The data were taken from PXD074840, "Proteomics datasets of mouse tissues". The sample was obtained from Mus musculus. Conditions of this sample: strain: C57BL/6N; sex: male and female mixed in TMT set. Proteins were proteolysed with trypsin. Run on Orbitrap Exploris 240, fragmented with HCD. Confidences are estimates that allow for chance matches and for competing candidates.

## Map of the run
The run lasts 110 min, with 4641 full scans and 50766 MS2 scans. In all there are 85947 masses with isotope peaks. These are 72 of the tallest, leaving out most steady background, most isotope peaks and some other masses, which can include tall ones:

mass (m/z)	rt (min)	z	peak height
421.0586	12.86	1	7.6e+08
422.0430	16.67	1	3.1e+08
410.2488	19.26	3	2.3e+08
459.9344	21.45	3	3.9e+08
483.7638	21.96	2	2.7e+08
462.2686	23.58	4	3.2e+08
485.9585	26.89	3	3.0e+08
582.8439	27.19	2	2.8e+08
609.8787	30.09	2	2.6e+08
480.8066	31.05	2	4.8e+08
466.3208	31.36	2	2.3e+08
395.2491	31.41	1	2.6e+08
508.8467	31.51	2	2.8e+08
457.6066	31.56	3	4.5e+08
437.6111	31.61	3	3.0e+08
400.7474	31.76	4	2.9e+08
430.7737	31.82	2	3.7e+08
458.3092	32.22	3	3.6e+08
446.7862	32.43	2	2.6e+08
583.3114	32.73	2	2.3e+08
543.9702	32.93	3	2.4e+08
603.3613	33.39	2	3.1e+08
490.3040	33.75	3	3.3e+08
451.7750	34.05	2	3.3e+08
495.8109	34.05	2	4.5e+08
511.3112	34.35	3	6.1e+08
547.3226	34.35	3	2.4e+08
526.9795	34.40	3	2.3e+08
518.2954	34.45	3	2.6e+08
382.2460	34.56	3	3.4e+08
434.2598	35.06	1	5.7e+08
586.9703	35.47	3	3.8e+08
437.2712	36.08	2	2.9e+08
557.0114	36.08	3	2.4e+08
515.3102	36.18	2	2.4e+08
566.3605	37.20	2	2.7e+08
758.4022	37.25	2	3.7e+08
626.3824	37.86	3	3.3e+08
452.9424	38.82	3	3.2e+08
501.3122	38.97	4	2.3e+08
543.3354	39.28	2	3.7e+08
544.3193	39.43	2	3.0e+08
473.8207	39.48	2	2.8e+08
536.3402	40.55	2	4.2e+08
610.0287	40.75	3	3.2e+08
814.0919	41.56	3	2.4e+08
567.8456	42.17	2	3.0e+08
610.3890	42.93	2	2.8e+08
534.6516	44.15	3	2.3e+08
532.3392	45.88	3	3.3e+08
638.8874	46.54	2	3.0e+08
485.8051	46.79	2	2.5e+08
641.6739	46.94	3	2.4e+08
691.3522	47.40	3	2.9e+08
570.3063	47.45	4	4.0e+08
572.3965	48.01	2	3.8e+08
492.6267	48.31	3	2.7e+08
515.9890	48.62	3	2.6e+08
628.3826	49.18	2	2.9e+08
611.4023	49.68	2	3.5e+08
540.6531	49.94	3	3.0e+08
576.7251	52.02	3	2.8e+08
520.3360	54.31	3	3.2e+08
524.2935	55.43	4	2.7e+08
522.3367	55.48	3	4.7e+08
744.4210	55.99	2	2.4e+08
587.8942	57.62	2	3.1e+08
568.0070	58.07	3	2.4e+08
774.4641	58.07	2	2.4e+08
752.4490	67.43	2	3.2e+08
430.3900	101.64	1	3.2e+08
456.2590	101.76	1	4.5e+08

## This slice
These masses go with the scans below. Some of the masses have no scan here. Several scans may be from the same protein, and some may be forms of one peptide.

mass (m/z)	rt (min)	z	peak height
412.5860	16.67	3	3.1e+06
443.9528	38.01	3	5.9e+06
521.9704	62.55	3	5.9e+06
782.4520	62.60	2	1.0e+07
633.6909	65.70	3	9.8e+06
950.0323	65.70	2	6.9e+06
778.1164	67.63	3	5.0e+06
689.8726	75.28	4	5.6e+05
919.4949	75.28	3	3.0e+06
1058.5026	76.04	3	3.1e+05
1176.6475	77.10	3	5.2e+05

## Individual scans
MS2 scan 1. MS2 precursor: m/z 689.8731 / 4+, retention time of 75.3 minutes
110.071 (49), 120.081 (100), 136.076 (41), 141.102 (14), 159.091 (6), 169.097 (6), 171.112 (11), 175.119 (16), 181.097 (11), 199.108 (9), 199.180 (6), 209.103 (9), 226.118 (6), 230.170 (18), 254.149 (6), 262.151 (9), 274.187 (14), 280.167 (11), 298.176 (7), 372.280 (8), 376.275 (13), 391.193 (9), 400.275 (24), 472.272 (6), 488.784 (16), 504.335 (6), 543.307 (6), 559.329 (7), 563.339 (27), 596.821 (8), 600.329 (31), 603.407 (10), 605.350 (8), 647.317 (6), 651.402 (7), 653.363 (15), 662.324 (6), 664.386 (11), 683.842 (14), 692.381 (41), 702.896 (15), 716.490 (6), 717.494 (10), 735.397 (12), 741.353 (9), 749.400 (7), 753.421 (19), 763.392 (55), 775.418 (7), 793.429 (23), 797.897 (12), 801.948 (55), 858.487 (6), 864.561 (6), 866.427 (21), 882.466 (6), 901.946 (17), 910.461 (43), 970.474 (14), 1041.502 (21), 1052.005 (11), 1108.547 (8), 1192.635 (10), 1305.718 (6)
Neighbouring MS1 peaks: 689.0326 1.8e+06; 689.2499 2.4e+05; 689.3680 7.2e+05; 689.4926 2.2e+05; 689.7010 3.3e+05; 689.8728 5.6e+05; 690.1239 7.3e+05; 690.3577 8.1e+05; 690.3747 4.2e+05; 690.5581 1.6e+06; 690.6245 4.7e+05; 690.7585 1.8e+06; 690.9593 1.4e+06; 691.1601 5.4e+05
Interpreted peaks: {"175.119": "y1", "262.151": "y2", "391.193": "y3", "488.784": "y6++", "1192.635": "y8", "596.821": "y8++", "1305.718": "y9", "653.363": "y9++", "702.896": "y10++", "753.421": "y11++", "801.948": "y12++", "858.487": "y13++", "472.272": "b2", "543.307": "b3", "600.329": "b4", "763.392": "b5", "910.461": "b6", "1041.502": "b7", "793.429": "y12-NH3++", "735.397": "a5", "882.466": "a6", "171.112": "internal PT-CO", "181.097": "internal PT-H2O", "199.108": "internal PT", "280.167": "internal PTV-H2O", "298.176": "internal PTV", "120.081": "F immonium", "136.076": "Y immonium", "230.170": "intact tag"}
First choice: [TMT6plex]-NQAGYFMLPTVITDIK[TMT6plex]DESR
Est. probability: 0.99
From: 2-aminomuconic semialdehyde dehydrogenase (Aldh8a1, Q8BH00)

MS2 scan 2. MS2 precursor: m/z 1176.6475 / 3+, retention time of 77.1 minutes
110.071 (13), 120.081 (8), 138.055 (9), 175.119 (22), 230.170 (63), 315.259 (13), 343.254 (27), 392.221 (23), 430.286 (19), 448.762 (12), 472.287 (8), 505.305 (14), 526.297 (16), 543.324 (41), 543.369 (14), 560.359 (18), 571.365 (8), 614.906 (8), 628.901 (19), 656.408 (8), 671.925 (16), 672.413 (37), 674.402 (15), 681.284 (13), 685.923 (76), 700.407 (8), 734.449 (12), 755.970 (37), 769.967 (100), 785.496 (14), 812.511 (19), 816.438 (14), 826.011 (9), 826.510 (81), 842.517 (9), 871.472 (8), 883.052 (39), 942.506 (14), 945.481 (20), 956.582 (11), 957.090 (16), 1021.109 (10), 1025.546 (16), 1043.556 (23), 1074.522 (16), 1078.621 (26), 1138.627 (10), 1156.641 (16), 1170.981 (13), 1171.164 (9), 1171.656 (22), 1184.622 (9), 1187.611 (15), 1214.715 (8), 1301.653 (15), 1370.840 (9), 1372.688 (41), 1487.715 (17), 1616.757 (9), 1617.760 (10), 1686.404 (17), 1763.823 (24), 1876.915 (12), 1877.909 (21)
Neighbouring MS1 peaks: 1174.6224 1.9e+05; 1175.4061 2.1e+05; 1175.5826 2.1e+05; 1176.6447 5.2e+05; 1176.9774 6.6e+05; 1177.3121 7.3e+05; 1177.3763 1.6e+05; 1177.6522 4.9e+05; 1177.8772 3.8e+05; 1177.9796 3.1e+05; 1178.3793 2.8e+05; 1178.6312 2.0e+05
Interpreted peaks: {"175.119": "y1", "543.324": "y5", "656.408": "y6", "816.438": "y7", "945.481": "y8", "1074.522": "y9", "1187.611": "y10", "1301.653": "y11", "1372.688": "y12", "1487.715": "y13", "1616.757": "y14", "1763.823": "y15", "1876.915": "y16", "343.254": "b1", "430.286": "b2", "543.369": "b3", "672.413": "b4", "785.496": "b5", "842.517": "b6", "628.901": "b8++", "1370.840": "b9", "685.923": "b9++", "734.449": "b10++", "769.967": "b11++", "826.510": "b12++", "883.052": "b13++", "956.582": "b14++", "1021.109": "b15++", "1078.621": "b16++", "1171.164": "b18++", "526.297": "y5-NH3", "315.259": "a1", "120.081": "F immonium", "230.170": "intact tag", "957.090": "b14++ isotope", "1171.656": "b18++ isotope", "1617.760": "y14 isotope", "1877.909": "y16 isotope"}
First choice: [TMT6plex]-LSLELGGK[TMT6plex]NPAIIFEDANLEEC[Carbamidomethyl]IPATVR
Est. probability: 0.99
From: 2-aminomuconic semialdehyde dehydrogenase (Aldh8a1, Q8BH00)

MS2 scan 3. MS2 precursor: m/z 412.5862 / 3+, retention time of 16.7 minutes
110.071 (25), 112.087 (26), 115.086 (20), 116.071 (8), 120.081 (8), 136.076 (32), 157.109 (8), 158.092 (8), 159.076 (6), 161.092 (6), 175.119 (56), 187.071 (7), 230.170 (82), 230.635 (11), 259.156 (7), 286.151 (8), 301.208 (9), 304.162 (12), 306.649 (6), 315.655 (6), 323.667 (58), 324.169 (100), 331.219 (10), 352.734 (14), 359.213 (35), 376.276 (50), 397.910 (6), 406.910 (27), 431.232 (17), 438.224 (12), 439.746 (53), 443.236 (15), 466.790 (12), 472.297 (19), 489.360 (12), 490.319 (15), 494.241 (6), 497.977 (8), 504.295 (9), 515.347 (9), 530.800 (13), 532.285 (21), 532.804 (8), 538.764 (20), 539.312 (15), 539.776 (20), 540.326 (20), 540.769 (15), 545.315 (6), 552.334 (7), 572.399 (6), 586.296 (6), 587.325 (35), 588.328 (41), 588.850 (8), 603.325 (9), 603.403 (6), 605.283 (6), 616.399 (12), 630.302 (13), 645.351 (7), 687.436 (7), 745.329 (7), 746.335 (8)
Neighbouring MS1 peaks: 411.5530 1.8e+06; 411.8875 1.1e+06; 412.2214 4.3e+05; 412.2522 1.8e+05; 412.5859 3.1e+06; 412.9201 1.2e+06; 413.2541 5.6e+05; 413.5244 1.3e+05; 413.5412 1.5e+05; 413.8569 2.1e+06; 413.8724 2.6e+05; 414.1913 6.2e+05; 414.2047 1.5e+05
Interpreted peaks: {"376.276": "y1", "352.734": "y4++", "466.790": "y6++", "540.326": "y7++", "532.285": "b4", "603.325": "b5", "515.347": "y2-NH3", "616.399": "y3-NH3", "687.436": "y4-NH3", "586.296": "b5-NH3", "504.295": "a4", "406.910": "parent-NH3+++", "112.087": "R-NH3 immonium", "120.081": "F immonium", "230.170": "intact tag"}
First choice: RFVEATRK[TMT6plex]
Est. probability: 0.99
From: 2-aminomuconic semialdehyde dehydrogenase (Aldh8a1, Q8BH00)

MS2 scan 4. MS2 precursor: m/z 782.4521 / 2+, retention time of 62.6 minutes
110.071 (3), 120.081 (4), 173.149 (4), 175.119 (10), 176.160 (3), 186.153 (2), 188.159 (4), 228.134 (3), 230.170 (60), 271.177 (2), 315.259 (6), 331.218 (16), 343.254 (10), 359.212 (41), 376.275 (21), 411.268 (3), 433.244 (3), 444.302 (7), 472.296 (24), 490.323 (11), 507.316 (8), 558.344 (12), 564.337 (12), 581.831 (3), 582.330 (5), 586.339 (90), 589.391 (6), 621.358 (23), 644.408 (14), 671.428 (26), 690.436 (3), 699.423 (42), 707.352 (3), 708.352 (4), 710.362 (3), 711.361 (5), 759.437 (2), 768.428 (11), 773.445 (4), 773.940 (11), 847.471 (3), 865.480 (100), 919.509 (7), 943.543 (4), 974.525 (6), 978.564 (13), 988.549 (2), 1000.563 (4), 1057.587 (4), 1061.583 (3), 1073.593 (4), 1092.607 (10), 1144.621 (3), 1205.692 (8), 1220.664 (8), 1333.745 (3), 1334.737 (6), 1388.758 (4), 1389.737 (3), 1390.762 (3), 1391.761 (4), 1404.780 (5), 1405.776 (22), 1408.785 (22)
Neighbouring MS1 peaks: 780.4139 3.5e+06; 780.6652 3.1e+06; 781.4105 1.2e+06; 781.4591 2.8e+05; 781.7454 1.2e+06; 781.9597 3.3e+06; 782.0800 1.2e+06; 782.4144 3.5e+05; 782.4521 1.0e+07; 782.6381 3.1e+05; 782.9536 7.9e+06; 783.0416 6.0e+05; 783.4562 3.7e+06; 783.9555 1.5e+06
Interpreted peaks: {"376.275": "y1", "507.316": "y2", "564.337": "y3", "621.358": "y4", "768.428": "y5", "865.480": "y6", "433.244": "y6++", "978.564": "y7", "1092.607": "y8", "1205.692": "y9", "359.212": "b1", "472.296": "b2", "586.339": "b3", "699.423": "b4", "943.543": "b6", "1000.563": "b7", "1057.587": "b8", "331.218": "a1", "444.302": "a2", "558.344": "a3", "671.428": "a4", "773.445": "parent-H2O++", "773.940": "parent-NH3++", "228.134": "internal LN", "120.081": "F immonium", "230.170": "intact tag"}
First choice: [TMT6plex]-ELNLPFGGMK[TMT6plex]
Est. probability: 0.99
From: 2-aminomuconic semialdehyde dehydrogenase (Aldh8a1, Q8BH00)

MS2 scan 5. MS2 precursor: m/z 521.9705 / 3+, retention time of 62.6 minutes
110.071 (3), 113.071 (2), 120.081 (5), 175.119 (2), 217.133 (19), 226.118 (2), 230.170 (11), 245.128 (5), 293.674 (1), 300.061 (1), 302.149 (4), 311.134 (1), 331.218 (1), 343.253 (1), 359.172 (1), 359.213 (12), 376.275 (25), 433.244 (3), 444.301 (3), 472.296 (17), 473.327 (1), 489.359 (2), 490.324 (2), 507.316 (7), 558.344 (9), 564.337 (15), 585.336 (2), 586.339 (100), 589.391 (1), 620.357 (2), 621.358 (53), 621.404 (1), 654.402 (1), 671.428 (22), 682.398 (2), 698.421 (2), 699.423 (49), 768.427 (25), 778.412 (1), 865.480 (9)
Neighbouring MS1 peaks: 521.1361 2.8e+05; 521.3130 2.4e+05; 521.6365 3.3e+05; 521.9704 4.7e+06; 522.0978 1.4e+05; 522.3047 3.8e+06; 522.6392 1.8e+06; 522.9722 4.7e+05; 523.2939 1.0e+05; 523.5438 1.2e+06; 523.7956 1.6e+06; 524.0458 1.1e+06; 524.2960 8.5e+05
The same neutral mass as scan 4, at another charge and at about the same time. Shared peaks include that scan's b4, y1, y2, y3, y4, y5, y6 and y6++.
Interpreted peaks: {"376.275": "y1", "507.316": "y2", "564.337": "y3", "621.358": "y4", "768.427": "y5", "865.480": "y6", "433.244": "y6++", "359.213": "b1", "472.296": "b2", "586.339": "b3", "699.423": "b4", "682.398": "b4-NH3", "331.218": "a1", "444.301": "a2", "558.344": "a3", "671.428": "a4", "217.133": "internal PF-CO", "245.128": "internal PF", "302.149": "internal PFG", "359.172": "internal PFGG", "120.081": "F immonium", "230.170": "intact tag"}
First choice: [TMT6plex]-ELNLPFGGMK[TMT6plex]
Est. probability: 0.99
From: 2-aminomuconic semialdehyde dehydrogenase (Aldh8a1, Q8BH00)

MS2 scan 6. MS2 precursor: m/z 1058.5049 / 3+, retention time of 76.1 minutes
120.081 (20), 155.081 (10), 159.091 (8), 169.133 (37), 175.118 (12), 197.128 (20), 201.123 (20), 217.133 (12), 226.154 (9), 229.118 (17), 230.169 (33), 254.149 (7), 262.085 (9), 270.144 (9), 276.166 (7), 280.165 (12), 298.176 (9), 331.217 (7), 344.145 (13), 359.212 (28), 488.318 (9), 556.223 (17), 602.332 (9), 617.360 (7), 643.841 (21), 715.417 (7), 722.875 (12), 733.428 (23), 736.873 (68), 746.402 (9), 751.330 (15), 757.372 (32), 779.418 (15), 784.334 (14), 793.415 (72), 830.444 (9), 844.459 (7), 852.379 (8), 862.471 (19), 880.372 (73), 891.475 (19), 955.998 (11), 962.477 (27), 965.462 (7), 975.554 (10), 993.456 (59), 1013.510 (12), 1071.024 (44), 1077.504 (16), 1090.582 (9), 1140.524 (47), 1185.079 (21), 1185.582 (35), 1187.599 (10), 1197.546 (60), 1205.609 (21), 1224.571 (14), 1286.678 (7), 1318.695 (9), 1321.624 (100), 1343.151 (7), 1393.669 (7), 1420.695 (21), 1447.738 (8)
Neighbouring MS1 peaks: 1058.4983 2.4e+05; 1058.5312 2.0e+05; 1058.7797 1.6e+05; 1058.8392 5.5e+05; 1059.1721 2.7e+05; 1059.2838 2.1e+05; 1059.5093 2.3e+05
Interpreted peaks: {"175.118": "y1", "276.166": "y2", "488.318": "y4", "617.360": "y5", "746.402": "y6", "962.477": "y8", "1077.504": "y9", "1224.571": "y10", "1321.624": "y11", "1420.695": "y12", "751.330": "b4", "880.372": "b5", "993.456": "b6", "1140.524": "b7", "1197.546": "b8", "1393.669": "b10", "852.379": "a5", "965.462": "a6", "254.149": "internal GPV", "280.165": "internal PVT-H2O", "298.176": "internal PVT", "120.081": "F immonium", "230.169": "intact tag"}
First choice: [TMT6plex]-C[Carbamidomethyl]MTEEIFGPVTC[Carbamidomethyl]VVPFDSEEEVITR
Est. probability: 0.99
From: 2-aminomuconic semialdehyde dehydrogenase (Aldh8a1, Q8BH00)

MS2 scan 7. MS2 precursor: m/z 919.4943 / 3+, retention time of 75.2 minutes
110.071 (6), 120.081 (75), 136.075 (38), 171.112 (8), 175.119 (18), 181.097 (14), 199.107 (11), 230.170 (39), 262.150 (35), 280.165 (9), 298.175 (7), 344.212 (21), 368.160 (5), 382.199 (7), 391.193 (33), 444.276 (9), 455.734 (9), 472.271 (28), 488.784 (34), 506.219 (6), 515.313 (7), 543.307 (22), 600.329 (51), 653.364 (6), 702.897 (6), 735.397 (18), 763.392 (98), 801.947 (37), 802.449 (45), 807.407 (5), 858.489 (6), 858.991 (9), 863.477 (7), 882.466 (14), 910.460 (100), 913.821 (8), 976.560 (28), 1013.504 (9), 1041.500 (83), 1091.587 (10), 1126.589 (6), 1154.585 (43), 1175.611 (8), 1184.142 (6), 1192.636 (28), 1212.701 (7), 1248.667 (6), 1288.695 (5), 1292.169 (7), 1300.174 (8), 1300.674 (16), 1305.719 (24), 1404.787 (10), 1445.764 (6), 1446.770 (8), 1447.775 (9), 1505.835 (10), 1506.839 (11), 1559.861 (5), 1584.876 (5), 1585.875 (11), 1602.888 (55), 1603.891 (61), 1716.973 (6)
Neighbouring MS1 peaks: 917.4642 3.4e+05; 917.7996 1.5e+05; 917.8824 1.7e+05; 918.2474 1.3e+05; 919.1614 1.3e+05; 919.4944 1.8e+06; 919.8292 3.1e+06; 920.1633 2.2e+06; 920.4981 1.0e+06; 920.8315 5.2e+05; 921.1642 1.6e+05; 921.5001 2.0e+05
Same neutral mass as scan 1, in a different charge state and at about the same time. Recurring here: scan 1's y3, y6++, y8, y9, y9++, y10++, y12++ and y13++.
Interpreted peaks: {"175.119": "y1", "262.150": "y2", "391.193": "y3", "506.219": "y4", "863.477": "y5", "976.560": "y6", "488.784": "y6++", "1091.587": "y7", "1192.636": "y8", "1305.719": "y9", "653.364": "y9++", "1404.787": "y10", "702.897": "y10++", "1505.835": "y11", "1602.888": "y12", "801.947": "y12++", "858.489": "y13++", "344.212": "b1", "472.271": "b2", "543.307": "b3", "600.329": "b4", "763.392": "b5", "910.460": "b6", "1041.500": "b7", "1154.585": "b8", "1175.611": "y8-NH3", "1288.695": "y9-NH3", "1584.876": "y12-H2O", "444.276": "a2", "515.313": "a3", "735.397": "a5", "882.466": "a6", "1013.504": "a7", "1126.589": "a8", "913.821": "parent-NH3+++", "171.112": "internal PT-CO", "181.097": "internal PT-H2O", "199.107": "internal PT", "280.165": "internal PTV-H2O", "298.175": "internal PTV", "368.160": "internal GYF", "120.081": "F immonium", "136.075": "Y immonium", "230.170": "intact tag", "802.449": "y12++ isotope", "858.991": "y13++ isotope", "1506.839": "y11 isotope", "1603.891": "y12 isotope"}
First choice: [TMT6plex]-NQAGYFMLPTVITDIK[TMT6plex]DESR
Est. probability: 0.99
From: 2-aminomuconic semialdehyde dehydrogenase (Aldh8a1, Q8BH00)

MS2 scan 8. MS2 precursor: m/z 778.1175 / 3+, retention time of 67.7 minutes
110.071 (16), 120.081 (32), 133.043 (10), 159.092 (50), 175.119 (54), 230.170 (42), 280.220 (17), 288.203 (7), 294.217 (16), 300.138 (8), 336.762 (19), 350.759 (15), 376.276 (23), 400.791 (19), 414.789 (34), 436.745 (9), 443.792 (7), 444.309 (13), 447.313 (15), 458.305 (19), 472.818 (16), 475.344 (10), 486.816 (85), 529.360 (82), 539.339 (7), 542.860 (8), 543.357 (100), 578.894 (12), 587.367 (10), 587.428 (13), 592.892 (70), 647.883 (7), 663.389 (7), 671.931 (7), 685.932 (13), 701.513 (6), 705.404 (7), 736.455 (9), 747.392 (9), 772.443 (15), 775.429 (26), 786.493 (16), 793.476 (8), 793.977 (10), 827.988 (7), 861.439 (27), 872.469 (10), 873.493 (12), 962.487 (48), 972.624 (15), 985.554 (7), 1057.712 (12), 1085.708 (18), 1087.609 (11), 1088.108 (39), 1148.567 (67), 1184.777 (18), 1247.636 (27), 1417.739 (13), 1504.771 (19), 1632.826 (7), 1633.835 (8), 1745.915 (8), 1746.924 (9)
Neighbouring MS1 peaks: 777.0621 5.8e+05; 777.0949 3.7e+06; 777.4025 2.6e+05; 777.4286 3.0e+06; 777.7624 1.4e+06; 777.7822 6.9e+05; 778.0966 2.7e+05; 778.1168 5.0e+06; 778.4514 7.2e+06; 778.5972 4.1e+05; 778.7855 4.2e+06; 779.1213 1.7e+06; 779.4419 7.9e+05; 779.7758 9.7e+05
Interpreted peaks: {"175.119": "y1", "288.203": "y2", "587.367": "y4", "747.392": "y5", "861.439": "y6", "962.487": "y7", "1148.567": "y8", "1247.636": "y9", "1417.739": "y11", "1504.771": "y12", "1632.826": "y13", "1745.915": "y14", "587.428": "b1", "294.217": "b1++", "350.759": "b2++", "414.789": "b3++", "458.305": "b4++", "972.624": "b5", "486.816": "b5++", "1085.708": "b6", "543.357": "b6++", "1184.777": "b7", "592.892": "b7++", "685.932": "b8++", "736.455": "b9++", "793.476": "b10++", "873.493": "b11++", "1057.712": "a6", "772.443": "parent-NH3+++", "133.043": "C(cam) immonium", "159.092": "W immonium", "230.170": "intact tag", "793.977": "b10++ isotope", "1633.835": "y13 isotope", "1746.924": "y14 isotope"}
First choice: [TMT6plex]-K[TMT6plex]LQSGLVWTNC[Carbamidomethyl]WLIR
Est. probability: 0.99
From: 2-aminomuconic semialdehyde dehydrogenase (Aldh8a1, Q8BH00)

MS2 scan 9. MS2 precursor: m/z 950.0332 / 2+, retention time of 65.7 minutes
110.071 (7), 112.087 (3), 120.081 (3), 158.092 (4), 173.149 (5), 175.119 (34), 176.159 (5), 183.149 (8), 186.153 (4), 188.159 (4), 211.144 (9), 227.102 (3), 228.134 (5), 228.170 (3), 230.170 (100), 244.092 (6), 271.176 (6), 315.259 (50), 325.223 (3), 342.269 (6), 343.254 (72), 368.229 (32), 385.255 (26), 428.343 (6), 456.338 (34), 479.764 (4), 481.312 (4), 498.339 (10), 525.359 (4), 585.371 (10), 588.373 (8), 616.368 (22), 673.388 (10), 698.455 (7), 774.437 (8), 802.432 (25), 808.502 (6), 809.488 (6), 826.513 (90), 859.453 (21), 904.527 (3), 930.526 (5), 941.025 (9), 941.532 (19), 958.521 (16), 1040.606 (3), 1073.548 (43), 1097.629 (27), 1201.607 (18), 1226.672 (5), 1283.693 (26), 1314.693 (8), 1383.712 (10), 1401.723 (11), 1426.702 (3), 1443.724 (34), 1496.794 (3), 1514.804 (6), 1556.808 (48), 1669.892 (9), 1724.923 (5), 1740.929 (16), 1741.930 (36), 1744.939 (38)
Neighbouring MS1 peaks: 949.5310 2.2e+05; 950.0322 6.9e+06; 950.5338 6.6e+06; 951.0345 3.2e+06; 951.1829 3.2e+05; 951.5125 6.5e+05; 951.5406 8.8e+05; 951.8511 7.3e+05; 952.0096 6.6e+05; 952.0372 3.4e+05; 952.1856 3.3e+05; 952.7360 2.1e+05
Interpreted peaks: {"175.119": "y1", "385.255": "y3", "498.339": "y4", "585.371": "y5", "698.455": "y6", "826.513": "y7", "941.532": "y8", "1040.606": "y9", "1097.629": "y10", "1226.672": "y11", "1283.693": "y12", "1443.724": "y13", "1556.808": "y14", "343.254": "b1", "456.338": "b2", "616.368": "b3", "673.388": "b4", "802.432": "b5", "859.453": "b6", "958.521": "b7", "1073.548": "b8", "1201.607": "b9", "1314.693": "b10", "1401.723": "b11", "1514.804": "b12", "158.092": "y1-NH3", "271.176": "y2-NH3", "368.229": "y3-NH3", "481.312": "y4-NH3", "808.502": "y7-H2O", "809.488": "y7-NH3", "1426.702": "y13-NH3", "1383.712": "b11-H2O", "1496.794": "b12-H2O", "315.259": "a1", "428.343": "a2", "588.373": "a3", "774.437": "a5", "930.526": "a7", "941.025": "parent-H2O++", "183.149": "internal LP-CO", "211.144": "internal LP", "244.092": "internal DQ", "112.087": "R-NH3 immonium", "230.170": "intact tag"}
First choice: [TMT6plex]-ILC[Carbamidomethyl]GEGVDQLSLPLR
Est. probability: 0.99
From: 2-aminomuconic semialdehyde dehydrogenase (Aldh8a1, Q8BH00)

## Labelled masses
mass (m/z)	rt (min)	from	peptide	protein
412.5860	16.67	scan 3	RFVEATRK[TMT6plex]	Aldh8a1
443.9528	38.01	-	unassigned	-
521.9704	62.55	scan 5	[TMT6plex]-ELNLPFGGMK[TMT6plex]	Aldh8a1
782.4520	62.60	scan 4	[TMT6plex]-ELNLPFGGMK[TMT6plex]	Aldh8a1
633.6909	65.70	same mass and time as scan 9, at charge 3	[TMT6plex]-ILC[Carbamidomethyl]GEGVDQLSLPLR	Aldh8a1
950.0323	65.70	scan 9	[TMT6plex]-ILC[Carbamidomethyl]GEGVDQLSLPLR	Aldh8a1
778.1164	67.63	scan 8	[TMT6plex]-K[TMT6plex]LQSGLVWTNC[Carbamidomethyl]WLIR	Aldh8a1
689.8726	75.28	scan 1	[TMT6plex]-NQAGYFMLPTVITDIK[TMT6plex]DESR	Aldh8a1
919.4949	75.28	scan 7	[TMT6plex]-NQAGYFMLPTVITDIK[TMT6plex]DESR	Aldh8a1
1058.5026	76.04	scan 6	[TMT6plex]-C[Carbamidomethyl]MTEEIFGPVTC[Carbamidomethyl]VVPFDSEEEVITR	Aldh8a1
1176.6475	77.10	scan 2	[TMT6plex]-LSLELGGK[TMT6plex]NPAIIFEDANLEEC[Carbamidomethyl]IPATVR	Aldh8a1

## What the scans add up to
- Scans 1, 2, 3, 4, 5, 6, 7, 8 and 9: 7 peptides of 2-aminomuconic semialdehyde dehydrogenase (Aldh8a1, Q8BH00). These scans cover residues 250-277, 306-313, 352-411 and 437-461 of its 487 residues.